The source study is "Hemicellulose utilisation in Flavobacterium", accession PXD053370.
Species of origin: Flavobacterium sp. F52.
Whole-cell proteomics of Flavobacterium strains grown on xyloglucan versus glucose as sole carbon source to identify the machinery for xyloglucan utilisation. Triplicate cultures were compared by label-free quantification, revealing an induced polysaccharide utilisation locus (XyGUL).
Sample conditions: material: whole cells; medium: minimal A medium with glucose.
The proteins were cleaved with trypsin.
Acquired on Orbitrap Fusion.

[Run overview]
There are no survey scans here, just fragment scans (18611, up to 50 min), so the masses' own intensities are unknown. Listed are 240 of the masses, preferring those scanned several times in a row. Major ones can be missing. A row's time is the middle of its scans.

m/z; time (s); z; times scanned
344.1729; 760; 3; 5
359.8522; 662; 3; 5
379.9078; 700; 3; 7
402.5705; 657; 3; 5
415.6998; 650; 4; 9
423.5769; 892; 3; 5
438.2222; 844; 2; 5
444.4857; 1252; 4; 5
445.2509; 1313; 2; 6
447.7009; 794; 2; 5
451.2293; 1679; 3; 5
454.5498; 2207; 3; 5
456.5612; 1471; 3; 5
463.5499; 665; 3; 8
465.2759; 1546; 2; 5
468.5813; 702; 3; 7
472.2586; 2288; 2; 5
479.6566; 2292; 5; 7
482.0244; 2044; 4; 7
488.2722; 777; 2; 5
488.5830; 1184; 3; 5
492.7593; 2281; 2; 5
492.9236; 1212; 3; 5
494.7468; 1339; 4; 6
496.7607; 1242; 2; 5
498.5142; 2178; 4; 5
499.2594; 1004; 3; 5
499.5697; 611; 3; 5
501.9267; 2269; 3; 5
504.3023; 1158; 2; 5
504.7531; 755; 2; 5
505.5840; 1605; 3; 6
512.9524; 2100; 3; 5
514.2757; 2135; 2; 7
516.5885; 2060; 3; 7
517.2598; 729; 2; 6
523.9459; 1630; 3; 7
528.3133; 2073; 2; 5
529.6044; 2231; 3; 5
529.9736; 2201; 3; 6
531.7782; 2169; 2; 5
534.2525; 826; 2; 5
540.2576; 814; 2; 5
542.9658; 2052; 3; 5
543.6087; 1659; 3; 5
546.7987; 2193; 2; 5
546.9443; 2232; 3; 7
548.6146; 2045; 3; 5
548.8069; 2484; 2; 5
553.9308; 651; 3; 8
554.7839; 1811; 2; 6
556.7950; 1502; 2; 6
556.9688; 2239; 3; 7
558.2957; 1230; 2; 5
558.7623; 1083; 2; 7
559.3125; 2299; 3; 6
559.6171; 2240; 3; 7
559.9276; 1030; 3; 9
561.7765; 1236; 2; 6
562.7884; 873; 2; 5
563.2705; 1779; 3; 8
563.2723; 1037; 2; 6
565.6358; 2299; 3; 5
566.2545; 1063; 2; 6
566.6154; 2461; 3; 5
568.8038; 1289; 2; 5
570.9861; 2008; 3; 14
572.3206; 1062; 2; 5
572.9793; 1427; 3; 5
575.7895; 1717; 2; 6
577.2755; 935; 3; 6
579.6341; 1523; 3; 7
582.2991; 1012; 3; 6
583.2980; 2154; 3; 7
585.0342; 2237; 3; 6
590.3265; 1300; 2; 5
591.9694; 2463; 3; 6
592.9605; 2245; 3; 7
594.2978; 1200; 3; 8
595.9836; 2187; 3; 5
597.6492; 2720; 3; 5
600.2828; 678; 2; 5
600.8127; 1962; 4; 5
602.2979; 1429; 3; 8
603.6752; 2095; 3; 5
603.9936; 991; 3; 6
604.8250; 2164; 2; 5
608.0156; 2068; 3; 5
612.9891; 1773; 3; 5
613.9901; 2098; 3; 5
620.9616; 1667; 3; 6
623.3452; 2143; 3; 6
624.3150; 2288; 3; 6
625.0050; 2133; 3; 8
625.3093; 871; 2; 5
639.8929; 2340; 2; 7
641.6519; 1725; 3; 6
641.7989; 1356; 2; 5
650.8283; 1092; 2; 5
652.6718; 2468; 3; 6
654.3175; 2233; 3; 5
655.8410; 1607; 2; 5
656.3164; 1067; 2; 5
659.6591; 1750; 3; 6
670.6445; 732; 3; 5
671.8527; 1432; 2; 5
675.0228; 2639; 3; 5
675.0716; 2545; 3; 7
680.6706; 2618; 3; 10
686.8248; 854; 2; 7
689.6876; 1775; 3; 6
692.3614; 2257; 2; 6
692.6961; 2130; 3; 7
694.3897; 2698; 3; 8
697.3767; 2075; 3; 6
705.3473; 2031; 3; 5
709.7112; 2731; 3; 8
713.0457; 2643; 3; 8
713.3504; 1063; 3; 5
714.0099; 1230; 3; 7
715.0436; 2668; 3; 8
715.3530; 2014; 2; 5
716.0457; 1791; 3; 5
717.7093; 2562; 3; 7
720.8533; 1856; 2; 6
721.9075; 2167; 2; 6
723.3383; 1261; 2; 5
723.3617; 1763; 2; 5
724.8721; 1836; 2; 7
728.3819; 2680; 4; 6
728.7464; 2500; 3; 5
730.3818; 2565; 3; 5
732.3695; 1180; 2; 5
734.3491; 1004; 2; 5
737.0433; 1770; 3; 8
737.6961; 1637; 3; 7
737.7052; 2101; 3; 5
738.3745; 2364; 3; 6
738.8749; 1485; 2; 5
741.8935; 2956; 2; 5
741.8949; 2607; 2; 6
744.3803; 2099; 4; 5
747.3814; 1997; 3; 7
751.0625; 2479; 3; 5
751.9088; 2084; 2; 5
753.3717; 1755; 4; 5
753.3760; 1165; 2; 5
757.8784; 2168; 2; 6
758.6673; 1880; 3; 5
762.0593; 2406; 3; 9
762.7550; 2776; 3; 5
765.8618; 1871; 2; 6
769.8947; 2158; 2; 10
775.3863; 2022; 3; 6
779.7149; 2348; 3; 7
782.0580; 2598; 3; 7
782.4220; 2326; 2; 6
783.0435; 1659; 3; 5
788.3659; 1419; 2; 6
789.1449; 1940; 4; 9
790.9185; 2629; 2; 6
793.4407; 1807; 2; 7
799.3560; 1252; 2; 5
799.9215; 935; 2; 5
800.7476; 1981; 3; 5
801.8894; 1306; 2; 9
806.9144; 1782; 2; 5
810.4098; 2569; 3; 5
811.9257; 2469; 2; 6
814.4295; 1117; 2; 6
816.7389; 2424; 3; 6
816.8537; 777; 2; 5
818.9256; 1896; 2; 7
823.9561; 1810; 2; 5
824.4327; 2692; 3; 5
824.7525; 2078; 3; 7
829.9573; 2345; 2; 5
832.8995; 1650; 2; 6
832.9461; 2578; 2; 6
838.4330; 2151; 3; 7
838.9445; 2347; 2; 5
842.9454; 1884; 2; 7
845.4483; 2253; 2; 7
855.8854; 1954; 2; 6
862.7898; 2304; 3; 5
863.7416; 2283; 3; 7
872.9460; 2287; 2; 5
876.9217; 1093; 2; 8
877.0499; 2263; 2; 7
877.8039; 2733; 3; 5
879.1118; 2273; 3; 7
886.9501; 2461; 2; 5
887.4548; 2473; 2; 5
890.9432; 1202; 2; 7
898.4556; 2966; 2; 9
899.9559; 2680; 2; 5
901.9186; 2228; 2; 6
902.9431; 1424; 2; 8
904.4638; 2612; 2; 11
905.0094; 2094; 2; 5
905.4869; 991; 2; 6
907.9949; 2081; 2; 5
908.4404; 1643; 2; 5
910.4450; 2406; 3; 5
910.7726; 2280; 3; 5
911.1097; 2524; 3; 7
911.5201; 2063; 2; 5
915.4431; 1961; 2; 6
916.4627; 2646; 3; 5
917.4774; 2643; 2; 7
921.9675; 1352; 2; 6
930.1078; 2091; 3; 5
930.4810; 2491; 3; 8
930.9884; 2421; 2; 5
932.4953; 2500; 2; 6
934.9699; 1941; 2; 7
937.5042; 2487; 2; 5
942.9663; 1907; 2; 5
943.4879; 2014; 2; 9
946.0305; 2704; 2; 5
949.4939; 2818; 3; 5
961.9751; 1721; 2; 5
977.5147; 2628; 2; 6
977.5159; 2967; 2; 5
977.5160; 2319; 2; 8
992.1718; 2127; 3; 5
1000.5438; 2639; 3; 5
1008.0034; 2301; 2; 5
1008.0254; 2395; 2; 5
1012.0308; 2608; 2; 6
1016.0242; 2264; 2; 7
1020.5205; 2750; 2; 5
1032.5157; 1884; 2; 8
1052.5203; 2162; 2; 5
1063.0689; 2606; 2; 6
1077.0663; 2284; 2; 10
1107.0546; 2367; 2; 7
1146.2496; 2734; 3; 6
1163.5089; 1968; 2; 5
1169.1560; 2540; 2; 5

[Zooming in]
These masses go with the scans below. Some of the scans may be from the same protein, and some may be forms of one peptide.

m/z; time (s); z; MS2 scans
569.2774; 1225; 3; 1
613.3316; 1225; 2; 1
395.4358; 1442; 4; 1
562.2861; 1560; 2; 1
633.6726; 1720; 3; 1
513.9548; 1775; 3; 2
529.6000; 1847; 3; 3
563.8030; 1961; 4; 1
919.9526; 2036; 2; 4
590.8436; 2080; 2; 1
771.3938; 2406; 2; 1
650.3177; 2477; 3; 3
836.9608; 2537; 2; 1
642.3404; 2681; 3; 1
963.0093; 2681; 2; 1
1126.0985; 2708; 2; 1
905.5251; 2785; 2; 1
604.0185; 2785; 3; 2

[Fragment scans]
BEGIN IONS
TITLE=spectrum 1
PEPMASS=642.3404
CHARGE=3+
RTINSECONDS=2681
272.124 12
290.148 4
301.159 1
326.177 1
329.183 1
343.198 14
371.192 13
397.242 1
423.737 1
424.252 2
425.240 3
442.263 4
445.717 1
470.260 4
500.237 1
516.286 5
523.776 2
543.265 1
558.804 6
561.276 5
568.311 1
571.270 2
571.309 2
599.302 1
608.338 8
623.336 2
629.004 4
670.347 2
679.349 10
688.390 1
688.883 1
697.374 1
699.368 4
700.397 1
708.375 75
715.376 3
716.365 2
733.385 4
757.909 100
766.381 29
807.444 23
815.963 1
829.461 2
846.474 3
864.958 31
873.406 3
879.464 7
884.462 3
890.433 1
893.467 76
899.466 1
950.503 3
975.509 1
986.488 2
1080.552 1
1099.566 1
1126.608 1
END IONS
Peptide call: QSLLFSALEAVSYNINR [90%]
Explained peaks: 516.29: y4, 679.35: y5, 766.38: y6, 329.18: b3, 442.26: b4, 424.25: b4-H2O, 425.24: b4-NH3

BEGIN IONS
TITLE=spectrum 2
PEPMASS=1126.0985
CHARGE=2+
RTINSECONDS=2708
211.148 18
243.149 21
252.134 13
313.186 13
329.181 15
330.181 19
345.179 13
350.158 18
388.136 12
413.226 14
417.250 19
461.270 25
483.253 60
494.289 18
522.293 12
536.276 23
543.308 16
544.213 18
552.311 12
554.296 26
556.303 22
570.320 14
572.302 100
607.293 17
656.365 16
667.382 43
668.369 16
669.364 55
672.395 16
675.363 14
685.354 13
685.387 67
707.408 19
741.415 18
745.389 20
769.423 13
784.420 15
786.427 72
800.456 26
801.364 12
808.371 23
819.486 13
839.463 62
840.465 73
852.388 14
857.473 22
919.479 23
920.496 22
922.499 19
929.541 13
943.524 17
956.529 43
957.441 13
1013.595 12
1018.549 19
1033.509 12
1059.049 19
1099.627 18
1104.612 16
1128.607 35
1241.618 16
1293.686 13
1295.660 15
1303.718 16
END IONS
Peptide call: NTITAAITAVGGYVPDFVLSNK [90%]
Explained peaks: 461.27: y4, 707.41: y6, 919.48: y8, 1018.55: y9, 1295.66: y12, 840.47: y16^2, 329.18: b3, 572.30: b6, 685.39: b7, 786.43: b8, 857.47: b9, 956.53: b10, 330.18: y3-H2O, 543.31: y5-NH3, 483.25: b5-H2O, 554.30: b6-H2O, 667.38: b7-H2O, 668.37: b7-NH3, 839.46: b9-H2O

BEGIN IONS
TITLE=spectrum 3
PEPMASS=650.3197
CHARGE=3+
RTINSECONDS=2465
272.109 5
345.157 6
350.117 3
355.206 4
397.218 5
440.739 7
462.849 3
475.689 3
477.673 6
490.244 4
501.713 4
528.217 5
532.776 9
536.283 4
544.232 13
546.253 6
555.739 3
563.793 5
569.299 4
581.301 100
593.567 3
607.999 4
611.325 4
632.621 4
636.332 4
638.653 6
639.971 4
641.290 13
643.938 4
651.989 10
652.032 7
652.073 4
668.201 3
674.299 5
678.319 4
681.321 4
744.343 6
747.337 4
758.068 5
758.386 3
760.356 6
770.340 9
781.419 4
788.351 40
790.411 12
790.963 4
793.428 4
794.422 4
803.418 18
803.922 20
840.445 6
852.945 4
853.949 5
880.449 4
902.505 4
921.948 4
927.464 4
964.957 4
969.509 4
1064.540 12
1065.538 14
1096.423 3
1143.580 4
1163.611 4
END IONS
Peptide call: QHMFPFPPSSPSMALFK [90%]
Explained peaks: 793.43: y7, 397.22: y7^2, 880.45: y8, 440.74: y8^2, 1064.54: y10, 532.78: y10^2, 581.30: y11^2, 544.23: b4, 641.29: b5, 788.35: b6, 1143.58: y11-H2O, 770.34: b6-H2O, 760.36: a6, 1065.54: y10 isotope

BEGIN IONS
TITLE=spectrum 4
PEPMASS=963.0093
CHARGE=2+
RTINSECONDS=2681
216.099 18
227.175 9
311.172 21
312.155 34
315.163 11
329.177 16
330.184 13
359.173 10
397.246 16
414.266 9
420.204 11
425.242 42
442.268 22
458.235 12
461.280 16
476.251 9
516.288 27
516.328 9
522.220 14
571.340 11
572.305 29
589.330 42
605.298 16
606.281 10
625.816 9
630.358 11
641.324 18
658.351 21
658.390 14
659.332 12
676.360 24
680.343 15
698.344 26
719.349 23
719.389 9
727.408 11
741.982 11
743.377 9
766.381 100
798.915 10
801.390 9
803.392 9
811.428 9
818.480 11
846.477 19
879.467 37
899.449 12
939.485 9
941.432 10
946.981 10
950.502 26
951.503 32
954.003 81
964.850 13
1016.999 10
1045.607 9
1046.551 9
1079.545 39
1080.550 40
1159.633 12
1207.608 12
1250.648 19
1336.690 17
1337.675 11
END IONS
The same neutral mass as scan 1, in a different charge state and at about the same time. Shared peaks include scan 1's b3, b4, y4 and y6.
Peptide call: QSLLFSALEAVSYNINR [90%]
Explained peaks: 516.29: y4, 766.38: y6, 1336.69: y12, 798.92: y14^2, 216.10: b2, 329.18: b3, 442.27: b4, 589.33: b5, 676.36: b6, 1159.63: b11, 311.17: b3-H2O, 312.16: b3-NH3, 425.24: b4-NH3, 572.31: b5-NH3, 658.35: b6-H2O, 659.33: b6-NH3, 954.00: prec-H2O^2, 227.18: int. LL

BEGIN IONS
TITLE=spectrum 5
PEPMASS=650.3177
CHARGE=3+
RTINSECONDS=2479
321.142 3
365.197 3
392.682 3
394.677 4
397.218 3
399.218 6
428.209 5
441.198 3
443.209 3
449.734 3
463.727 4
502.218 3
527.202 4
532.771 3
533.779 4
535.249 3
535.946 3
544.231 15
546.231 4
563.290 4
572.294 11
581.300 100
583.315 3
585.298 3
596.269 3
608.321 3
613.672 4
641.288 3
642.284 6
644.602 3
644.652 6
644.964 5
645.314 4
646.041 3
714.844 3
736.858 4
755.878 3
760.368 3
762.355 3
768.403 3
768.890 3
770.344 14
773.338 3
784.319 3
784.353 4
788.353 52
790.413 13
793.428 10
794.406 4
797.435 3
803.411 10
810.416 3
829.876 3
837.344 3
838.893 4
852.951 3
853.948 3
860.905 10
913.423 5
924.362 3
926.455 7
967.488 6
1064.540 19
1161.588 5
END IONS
Same precursor as scan 3 and at about the same time. Recurring here: scan 3's b4, b5, b6, y7, y7^2, y10, y10^2 and y11^2.
Peptide call: QHMFPFPPSSPSMALFK [90%]
Explained peaks: 793.43: y7, 397.22: y7^2, 967.49: y9, 1064.54: y10, 532.77: y10^2, 1161.59: y11, 581.30: y11^2, 544.23: b4, 641.29: b5, 321.14: b5^2, 788.35: b6, 394.68: b6^2, 443.21: b7^2, 535.25: b9^2, 572.29: y11-H2O^2, 527.20: b4-NH3, 770.34: b6-H2O, 644.65: prec-NH3^3

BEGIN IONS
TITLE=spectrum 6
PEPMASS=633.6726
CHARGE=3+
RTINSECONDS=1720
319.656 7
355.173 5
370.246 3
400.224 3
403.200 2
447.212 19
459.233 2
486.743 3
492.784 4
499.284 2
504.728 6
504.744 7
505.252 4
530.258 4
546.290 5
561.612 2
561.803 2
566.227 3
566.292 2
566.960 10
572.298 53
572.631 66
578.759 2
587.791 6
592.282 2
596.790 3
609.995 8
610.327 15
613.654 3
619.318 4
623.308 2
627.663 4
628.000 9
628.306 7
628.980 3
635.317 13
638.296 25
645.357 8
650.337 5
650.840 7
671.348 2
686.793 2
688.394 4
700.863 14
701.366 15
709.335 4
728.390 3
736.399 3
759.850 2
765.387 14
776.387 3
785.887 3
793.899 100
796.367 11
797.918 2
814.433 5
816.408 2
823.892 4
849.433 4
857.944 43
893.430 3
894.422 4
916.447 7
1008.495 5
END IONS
Peptide call: ALKGETVQRPPVWMMR [90%]
Explained peaks: 916.45: y7, 650.34: y10^2, 700.86: y11^2, 765.39: y12^2, 793.90: y13^2, 857.94: y14^2, 572.30: y14^3, 610.00: y15^3, 370.25: b4, 499.28: b5, 849.43: y14-NH3^2, 627.66: prec-H2O^3, 628.00: prec-NH3^3, 572.63: y14^3 isotope, 610.33: y15^3 isotope, 650.84: y10^2 isotope, 701.37: y11^2 isotope

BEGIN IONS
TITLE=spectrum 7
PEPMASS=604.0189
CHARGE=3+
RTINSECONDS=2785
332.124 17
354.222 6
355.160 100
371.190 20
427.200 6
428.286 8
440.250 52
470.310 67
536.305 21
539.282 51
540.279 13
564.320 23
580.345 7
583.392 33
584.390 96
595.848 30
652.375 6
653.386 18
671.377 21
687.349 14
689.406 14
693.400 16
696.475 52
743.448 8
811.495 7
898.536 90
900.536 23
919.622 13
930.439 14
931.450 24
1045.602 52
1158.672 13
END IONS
Peptide call: IAPDAAILFSDILVVPR [99%]
Explained peaks: 470.31: y4, 583.39: y5, 696.48: y6, 811.50: y7, 898.54: y8, 1045.60: y9, 539.28: b6, 355.16: int. APDA, 371.19: int. DAAI

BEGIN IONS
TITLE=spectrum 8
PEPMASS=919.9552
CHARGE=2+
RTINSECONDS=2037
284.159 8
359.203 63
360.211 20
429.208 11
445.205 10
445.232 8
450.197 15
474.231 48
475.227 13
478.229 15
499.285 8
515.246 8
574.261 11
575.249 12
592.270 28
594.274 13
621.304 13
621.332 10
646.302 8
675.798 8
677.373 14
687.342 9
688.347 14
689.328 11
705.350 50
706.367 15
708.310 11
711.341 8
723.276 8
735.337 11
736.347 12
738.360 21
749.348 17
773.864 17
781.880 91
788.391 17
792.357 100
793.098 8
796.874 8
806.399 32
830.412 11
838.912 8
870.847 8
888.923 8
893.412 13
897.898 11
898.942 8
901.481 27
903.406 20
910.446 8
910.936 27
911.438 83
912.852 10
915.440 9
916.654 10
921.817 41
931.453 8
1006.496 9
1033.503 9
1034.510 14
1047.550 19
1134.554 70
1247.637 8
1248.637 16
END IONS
Peptide call: YLSGGNITLQGNFDPSR [99%]
Explained peaks: 359.20: y3, 474.23: y4, 621.30: y5, 735.34: y6, 792.36: y7, 1033.50: y9, 1134.55: y10, 1247.64: y11, 738.36: y14^2, 781.88: y15^2, 478.23: b5, 592.27: b6, 705.35: b7, 806.40: b8, 1047.55: b10, 903.41: y8-NH3, 574.26: b6-H2O, 575.25: b6-NH3, 687.34: b7-H2O, 788.39: b8-H2O, 901.48: b9-H2O, 910.94: prec-H2O^2, 911.44: prec-NH3^2

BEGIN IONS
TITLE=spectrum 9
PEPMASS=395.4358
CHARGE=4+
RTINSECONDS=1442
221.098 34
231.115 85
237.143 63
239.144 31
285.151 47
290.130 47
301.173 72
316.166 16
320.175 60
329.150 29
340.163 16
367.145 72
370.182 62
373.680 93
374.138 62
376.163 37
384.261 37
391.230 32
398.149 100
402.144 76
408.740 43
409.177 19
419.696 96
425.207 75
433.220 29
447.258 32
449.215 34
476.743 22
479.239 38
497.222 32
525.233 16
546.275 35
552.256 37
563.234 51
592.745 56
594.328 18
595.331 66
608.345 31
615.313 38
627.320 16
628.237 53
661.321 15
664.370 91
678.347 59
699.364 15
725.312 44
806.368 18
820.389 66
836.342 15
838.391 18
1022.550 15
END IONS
Peptide call: MVHEMIDEFGKDK [90%]
Explained peaks: 447.26: y4, 594.33: y5, 838.39: y7, 419.70: y7^2, 231.12: b2, 497.22: b4, 820.39: y7-H2O

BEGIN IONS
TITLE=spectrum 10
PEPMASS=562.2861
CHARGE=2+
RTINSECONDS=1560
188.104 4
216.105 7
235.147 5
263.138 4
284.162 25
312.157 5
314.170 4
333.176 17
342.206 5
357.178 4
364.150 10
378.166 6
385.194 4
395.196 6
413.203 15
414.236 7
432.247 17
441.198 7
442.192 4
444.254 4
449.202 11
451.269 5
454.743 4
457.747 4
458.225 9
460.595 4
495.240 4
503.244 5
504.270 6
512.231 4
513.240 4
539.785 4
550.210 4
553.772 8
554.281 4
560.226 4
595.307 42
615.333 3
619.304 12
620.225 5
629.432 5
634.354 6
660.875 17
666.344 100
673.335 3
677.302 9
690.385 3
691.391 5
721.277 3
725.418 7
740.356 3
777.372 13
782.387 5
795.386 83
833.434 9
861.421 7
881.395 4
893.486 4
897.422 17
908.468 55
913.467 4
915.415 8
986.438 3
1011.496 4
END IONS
Peptide call: TNIEAYVDAK [99%]
Explained peaks: 333.18: y3, 432.25: y4, 595.31: y5, 666.34: y6, 795.39: y7, 908.47: y8, 454.74: y8^2, 458.23: b4, 414.24: y4-H2O, 777.37: y7-H2O, 503.24: y9-NH3^2, 312.16: b3-NH3, 441.20: b4-NH3, 512.23: b5-NH3, 188.10: a2, 553.77: prec-NH3^2, 263.14: int. YV, 314.17: int. IEA, 357.18: int. NIE, 364.15: int. EAY, 378.17: int. YVD, 449.20: int. AYVD

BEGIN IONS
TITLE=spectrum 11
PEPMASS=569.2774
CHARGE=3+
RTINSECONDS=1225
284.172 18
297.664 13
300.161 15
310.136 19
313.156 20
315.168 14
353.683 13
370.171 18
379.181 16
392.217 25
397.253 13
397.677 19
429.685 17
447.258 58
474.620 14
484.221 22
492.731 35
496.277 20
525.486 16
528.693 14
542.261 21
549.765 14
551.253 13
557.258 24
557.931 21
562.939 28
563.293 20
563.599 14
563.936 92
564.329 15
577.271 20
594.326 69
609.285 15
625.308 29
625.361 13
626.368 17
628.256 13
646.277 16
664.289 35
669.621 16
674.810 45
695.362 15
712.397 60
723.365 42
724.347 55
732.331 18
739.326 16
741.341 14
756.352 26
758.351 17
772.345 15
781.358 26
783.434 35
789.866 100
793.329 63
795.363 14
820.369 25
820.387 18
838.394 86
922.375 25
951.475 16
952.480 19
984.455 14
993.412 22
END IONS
Peptide call: KMVHEMINEFGKDK [90%]
Explained peaks: 447.26: y4, 594.33: y5, 297.66: y5^2, 723.37: y6, 496.28: b4, 625.31: b5, 313.16: b5^2, 756.35: b6, 820.39: y7-NH3, 739.33: b6-NH3, 370.17: b6-NH3^2, 563.60: prec-NH3^3

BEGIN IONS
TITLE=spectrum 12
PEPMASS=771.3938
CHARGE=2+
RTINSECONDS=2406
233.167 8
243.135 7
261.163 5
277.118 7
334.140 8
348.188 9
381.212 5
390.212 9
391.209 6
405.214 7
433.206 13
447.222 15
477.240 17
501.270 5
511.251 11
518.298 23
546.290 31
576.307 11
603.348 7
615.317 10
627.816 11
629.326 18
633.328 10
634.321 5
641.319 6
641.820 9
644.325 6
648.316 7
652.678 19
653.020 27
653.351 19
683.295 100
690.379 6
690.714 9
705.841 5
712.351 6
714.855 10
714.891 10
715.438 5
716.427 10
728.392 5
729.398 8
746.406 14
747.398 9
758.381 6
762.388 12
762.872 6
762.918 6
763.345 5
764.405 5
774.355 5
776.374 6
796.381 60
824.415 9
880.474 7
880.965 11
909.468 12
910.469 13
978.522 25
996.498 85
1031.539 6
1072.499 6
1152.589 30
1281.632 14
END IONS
Peptide call: LFEGVSLIGDYSNK [99%]
Explained peaks: 348.19: y3, 511.25: y4, 683.30: y6, 796.38: y7, 909.47: y8, 996.50: y9, 1152.59: y11, 641.32: y12^2, 714.86: y13^2, 261.16: b2, 447.22: b4, 546.29: b5, 633.33: b6, 746.41: b7, 1031.54: b10, 1281.63: b12, 705.84: y13-H2O^2, 615.32: b6-H2O, 728.39: b7-H2O, 233.17: a2, 518.30: a5, 762.39: prec-H2O^2, 762.87: prec-NH3^2, 277.12: int. FE, 334.14: int. FEG, 433.21: int. FEGV, 910.47: y8 isotope

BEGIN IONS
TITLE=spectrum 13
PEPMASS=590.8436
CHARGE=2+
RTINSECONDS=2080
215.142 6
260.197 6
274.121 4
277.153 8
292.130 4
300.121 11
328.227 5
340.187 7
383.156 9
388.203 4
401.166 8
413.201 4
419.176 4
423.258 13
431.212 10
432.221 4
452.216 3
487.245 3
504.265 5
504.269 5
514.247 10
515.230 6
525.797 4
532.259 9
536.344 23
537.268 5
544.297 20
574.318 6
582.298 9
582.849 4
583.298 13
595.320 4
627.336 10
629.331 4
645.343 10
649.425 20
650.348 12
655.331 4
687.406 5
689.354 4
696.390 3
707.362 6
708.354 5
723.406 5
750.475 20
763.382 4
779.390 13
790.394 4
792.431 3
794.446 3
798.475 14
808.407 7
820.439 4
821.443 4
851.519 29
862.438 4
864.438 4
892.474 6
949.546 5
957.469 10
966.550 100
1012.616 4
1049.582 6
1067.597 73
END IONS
Peptide call: ITDTTILYLK [99%]
Explained peaks: 260.20: y2, 423.26: y3, 536.34: y4, 649.43: y5, 750.48: y6, 851.52: y7, 966.55: y8, 1067.60: y9, 215.14: b2, 431.21: b4, 532.26: b5, 645.34: b6, 1049.58: y9-H2O, 413.20: b4-H2O, 514.25: b5-H2O, 627.34: b6-H2O, 504.27: a5, 277.15: int. LY, 419.18: int. TDTT

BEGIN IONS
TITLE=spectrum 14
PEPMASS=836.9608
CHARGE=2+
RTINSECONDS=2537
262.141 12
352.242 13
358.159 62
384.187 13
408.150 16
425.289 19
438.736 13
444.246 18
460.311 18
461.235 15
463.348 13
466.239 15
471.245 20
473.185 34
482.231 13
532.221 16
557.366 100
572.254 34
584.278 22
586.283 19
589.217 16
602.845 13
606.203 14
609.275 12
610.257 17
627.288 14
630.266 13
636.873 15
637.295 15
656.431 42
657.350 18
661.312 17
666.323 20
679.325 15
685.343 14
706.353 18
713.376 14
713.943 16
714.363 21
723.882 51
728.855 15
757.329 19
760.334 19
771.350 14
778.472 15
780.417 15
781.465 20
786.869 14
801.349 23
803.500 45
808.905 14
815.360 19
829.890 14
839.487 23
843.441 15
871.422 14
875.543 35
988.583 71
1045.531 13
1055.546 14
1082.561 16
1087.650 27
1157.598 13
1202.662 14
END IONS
Peptide call: IEDLDVNAFVPTIVK [99%]
Explained peaks: 460.31: y4, 557.37: y5, 656.43: y6, 803.50: y7, 988.58: y9, 1087.65: y10, 1202.66: y11, 780.42: y14^2, 358.16: b3, 471.25: b4, 685.34: b6, 473.19: int. EDLD

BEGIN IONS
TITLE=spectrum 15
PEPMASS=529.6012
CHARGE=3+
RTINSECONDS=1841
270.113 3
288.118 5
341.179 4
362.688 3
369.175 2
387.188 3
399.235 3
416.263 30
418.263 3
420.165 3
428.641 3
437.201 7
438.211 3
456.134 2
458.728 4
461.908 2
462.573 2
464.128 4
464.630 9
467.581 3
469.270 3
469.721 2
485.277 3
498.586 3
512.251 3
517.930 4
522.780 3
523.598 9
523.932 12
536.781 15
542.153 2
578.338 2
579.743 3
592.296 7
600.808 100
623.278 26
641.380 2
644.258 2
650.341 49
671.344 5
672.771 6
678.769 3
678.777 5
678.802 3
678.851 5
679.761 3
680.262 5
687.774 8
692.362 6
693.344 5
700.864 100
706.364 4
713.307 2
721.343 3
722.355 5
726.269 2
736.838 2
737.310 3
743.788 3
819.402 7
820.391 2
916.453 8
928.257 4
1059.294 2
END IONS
Against scan 6, this peptide measures about 312.21 Da lighter. The peaks in common include scan 6's y7, y10^2 and y11^2.
Peptide call: GETVQRPPVWMMR [99%]
Explained peaks: 437.20: y3, 623.28: y4, 722.36: y5, 819.40: y6, 916.45: y7, 458.73: y7^2, 536.78: y8^2, 600.81: y9^2, 650.34: y10^2, 700.86: y11^2, 467.58: y11^3, 288.12: b3, 387.19: b4, 671.34: b6, 420.17: y3-NH3, 592.30: y9-NH3^2, 692.36: y11-NH3^2, 270.11: b3-H2O, 369.18: b4-H2O, 523.60: prec-H2O^3, 523.93: prec-NH3^3

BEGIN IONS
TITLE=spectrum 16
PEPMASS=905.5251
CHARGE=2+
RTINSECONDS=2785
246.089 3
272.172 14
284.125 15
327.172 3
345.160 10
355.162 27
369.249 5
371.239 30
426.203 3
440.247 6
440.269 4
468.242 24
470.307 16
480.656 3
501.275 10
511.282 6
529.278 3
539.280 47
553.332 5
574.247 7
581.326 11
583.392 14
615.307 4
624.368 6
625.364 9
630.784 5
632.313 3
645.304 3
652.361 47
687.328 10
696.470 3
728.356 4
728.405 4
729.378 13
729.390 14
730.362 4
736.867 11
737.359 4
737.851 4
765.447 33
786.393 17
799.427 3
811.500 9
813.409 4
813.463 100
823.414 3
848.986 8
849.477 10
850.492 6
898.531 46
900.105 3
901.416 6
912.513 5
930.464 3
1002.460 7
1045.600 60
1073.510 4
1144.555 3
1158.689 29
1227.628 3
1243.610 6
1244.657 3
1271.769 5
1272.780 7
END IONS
Same neutral mass as scan 7, at another charge and at about the same time. The peaks in common include that scan's b6, y4, y5, y6, y7, y8 and y9.
Peptide call: IAPDAAILFSDILVVPR [99%]
Explained peaks: 272.17: y2, 371.24: y3, 470.31: y4, 583.39: y5, 696.47: y6, 811.50: y7, 898.53: y8, 1045.60: y9, 1158.69: y10, 1271.77: y11, 813.46: y15^2, 848.99: y16^2, 468.24: b5, 539.28: b6, 652.36: b7, 765.45: b8, 912.51: b9, 440.25: a5, 511.28: a6, 624.37: a7, 284.13: int. APD, 355.16: int. APDA, 369.25: int. AAIL, 581.33: int. PDAAIL, 1272.78: y11 isotope

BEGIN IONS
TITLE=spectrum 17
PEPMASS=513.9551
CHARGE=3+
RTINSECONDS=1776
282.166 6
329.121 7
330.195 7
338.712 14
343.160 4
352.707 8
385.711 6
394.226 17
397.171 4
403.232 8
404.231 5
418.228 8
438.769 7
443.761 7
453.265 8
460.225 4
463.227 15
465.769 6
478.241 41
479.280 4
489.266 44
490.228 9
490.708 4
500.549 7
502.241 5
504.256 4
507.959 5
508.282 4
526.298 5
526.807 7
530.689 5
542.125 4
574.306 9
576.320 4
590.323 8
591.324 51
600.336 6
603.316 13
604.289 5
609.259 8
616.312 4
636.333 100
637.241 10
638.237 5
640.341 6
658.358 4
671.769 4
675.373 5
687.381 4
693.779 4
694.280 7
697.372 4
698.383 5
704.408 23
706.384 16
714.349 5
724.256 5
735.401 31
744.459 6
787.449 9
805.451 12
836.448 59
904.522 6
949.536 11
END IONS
Peptide call: KPDHLITVFAGVDK [99%]
Explained peaks: 418.23: y4, 489.27: y5, 636.33: y6, 735.40: y7, 836.45: y8, 949.54: y9, 600.34: y11^2, 706.38: y13^2, 478.24: b4, 591.32: b5, 704.41: b6, 352.71: b6^2, 805.45: b7, 403.23: b7^2, 904.52: b8, 526.30: b9^2, 590.32: b11^2, 697.37: b13^2, 460.23: b4-H2O, 687.38: b6-NH3, 787.45: b7-H2O, 394.23: b7-H2O^2, 443.76: b8-H2O^2, 508.28: prec-NH3^3, 343.16: int. AGVD, 463.23: int. PDHL

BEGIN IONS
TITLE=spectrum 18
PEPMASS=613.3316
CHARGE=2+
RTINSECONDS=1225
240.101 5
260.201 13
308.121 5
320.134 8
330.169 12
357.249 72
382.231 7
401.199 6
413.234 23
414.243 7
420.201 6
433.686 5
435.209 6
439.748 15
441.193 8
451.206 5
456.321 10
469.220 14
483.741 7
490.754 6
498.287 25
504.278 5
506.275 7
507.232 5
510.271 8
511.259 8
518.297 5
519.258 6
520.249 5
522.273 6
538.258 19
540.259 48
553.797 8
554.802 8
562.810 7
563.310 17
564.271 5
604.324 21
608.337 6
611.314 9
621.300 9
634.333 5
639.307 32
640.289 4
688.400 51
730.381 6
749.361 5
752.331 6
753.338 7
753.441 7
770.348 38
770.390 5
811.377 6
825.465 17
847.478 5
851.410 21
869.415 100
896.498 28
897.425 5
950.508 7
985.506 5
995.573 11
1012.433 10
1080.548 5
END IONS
Peptide call: TEVAHTMVPIK [99%]
Explained peaks: 260.20: y2, 357.25: y3, 456.32: y4, 688.40: y6, 825.47: y7, 413.23: y7^2, 896.50: y8, 995.57: y9, 498.29: y9^2, 562.81: y10^2, 330.17: b3, 401.20: b4, 538.26: b5, 639.31: b6, 770.35: b7, 869.42: b8, 435.21: b8^2, 483.74: b9^2, 439.75: y8-H2O^2, 553.80: y10-H2O^2, 520.25: b5-H2O, 621.30: b6-H2O, 752.33: b7-H2O, 851.41: b8-H2O, 611.31: a6, 604.32: prec-H2O^2, 441.19: int. AHTM, 469.22: int. HTMV

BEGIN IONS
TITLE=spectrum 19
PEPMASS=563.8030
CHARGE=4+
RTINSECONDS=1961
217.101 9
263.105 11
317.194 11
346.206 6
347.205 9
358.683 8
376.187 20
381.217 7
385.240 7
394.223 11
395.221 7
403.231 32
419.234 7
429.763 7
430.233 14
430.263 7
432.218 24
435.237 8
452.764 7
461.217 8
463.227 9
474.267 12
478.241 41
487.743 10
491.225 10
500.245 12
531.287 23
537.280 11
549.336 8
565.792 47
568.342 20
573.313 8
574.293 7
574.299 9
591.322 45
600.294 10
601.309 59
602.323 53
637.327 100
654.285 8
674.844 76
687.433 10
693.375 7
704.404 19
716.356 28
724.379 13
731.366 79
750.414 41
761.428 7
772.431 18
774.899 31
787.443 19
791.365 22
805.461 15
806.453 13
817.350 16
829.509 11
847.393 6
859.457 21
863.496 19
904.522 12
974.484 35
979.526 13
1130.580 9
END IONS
Relative to scan 17, the neutral mass is about 712.34 Da heavier. Recurring here: scan 17's b4, b5, b6, b7, b7^2 and b8. Shifted by that mass: that scan's y4 to 1130.58 (y11 here).
Peptide call: KPDHLITVFAGVDKEAVDAAR [99%]
Explained peaks: 317.19: y3, 432.22: y4, 531.29: y5, 602.32: y6, 731.37: y7, 859.46: y8, 430.23: y8^2, 974.48: y9, 487.74: y9^2, 537.28: y10^2, 1130.58: y11, 565.79: y11^2, 601.31: y12^2, 674.84: y13^2, 724.38: y14^2, 774.90: y15^2, 478.24: b4, 591.32: b5, 704.40: b6, 805.46: b7, 403.23: b7^2, 904.52: b8, 452.76: b8^2, 761.43: b14^2, 461.22: b4-NH3, 573.31: b5-H2O, 574.30: b5-NH3, 787.44: b7-H2O, 394.22: b7-H2O^2, 463.23: int. PDHL
Probably mixed in: FDLIYAGAQK [z=2] - 346.21: y3, 376.19: b3, 474.27: y5, 637.33: y6, 750.41: y7, 863.50: y8

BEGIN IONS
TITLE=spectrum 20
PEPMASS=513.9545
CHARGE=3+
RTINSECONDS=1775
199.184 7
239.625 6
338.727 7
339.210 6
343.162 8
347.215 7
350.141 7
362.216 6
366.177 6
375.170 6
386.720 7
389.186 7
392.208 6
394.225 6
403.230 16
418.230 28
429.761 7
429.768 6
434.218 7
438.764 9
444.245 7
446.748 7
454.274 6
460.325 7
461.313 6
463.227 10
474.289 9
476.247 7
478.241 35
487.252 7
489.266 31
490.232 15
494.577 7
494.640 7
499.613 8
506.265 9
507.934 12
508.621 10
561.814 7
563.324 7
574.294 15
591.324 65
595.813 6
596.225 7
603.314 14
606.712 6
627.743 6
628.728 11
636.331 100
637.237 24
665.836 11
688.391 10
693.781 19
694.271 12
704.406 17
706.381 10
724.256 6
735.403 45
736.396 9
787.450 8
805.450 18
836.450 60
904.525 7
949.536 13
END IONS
Same precursor as scan 17 and at about the same time. Shared peaks include that scan's b8, y4, y5, y6, y7, y8, y9 and y13^2.
Peptide call: KPDHLITVFAGVDK [99%]
Explained peaks: 418.23: y4, 489.27: y5, 636.33: y6, 735.40: y7, 836.45: y8, 949.54: y9, 706.38: y13^2, 478.24: b4, 239.63: b4^2, 591.32: b5, 704.41: b6, 805.45: b7, 403.23: b7^2, 904.53: b8, 561.81: b10^2, 574.29: b5-NH3, 787.45: b7-H2O, 394.23: b7-H2O^2, 444.25: b8-NH3^2, 343.16: int. AGVD, 366.18: int. DHL, 463.23: int. PDHL

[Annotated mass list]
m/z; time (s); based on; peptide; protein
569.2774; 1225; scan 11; KMVHEMINEFGKDK; a variant or close relative of hemE
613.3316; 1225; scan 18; TEVAHTMVPIK; a variant or close relative of yddE
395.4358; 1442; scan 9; MVHEMIDEFGKDK; hemE
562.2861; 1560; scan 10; TNIEAYVDAK; -
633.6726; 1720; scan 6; ALKGETVQRPPVWMMR; hemE
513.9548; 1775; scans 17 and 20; KPDHLITVFAGVDK; Bacilliredoxin, YphP/YqiW family (A0A1G5C6P7)
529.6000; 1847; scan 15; GETVQRPPVWMMR; hemE
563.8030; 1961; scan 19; KPDHLITVFAGVDKEAVDAAR; Bacilliredoxin, YphP/YqiW family (A0A1G5C6P7)
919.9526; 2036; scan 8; YLSGGNITLQGNFDPSR; hemE
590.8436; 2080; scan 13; ITDTTILYLK; hemE
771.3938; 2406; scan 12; LFEGVSLIGDYSNK; -
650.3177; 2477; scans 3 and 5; QHMFPFPPSSPSMALFK; Bacilliredoxin, YphP/YqiW family (A0A1G5C6P7)
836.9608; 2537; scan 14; IEDLDVNAFVPTIVK; yddE
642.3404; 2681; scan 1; QSLLFSALEAVSYNINR; -
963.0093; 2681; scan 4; QSLLFSALEAVSYNINR; -
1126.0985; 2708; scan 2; NTITAAITAVGGYVPDFVLSNK; -
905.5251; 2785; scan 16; IAPDAAILFSDILVVPR; hemE
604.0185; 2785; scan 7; IAPDAAILFSDILVVPR; hemE

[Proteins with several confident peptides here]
- Scans 3, 5, 17, 19 and 20: 3 peptides of Bacilliredoxin, YphP/YqiW family (BB050_01680, A0A1G5C6P7, Flavobacterium anhuiense). These scans cover residues 66-103 of its 136 residues.
- Scans 6, 7, 8, 9, 11, 13, 15 and 16: 7 peptides of Uroporphyrinogen decarboxylase (hemE, A0A444VWP3, Flavobacterium anhuiense) or of its close relatives.
- Scans 14 and 18: 2 peptides of Isomerase YddE (yddE, A0AAC9CZ42, Flavobacterium anhuiense) or of its close relatives.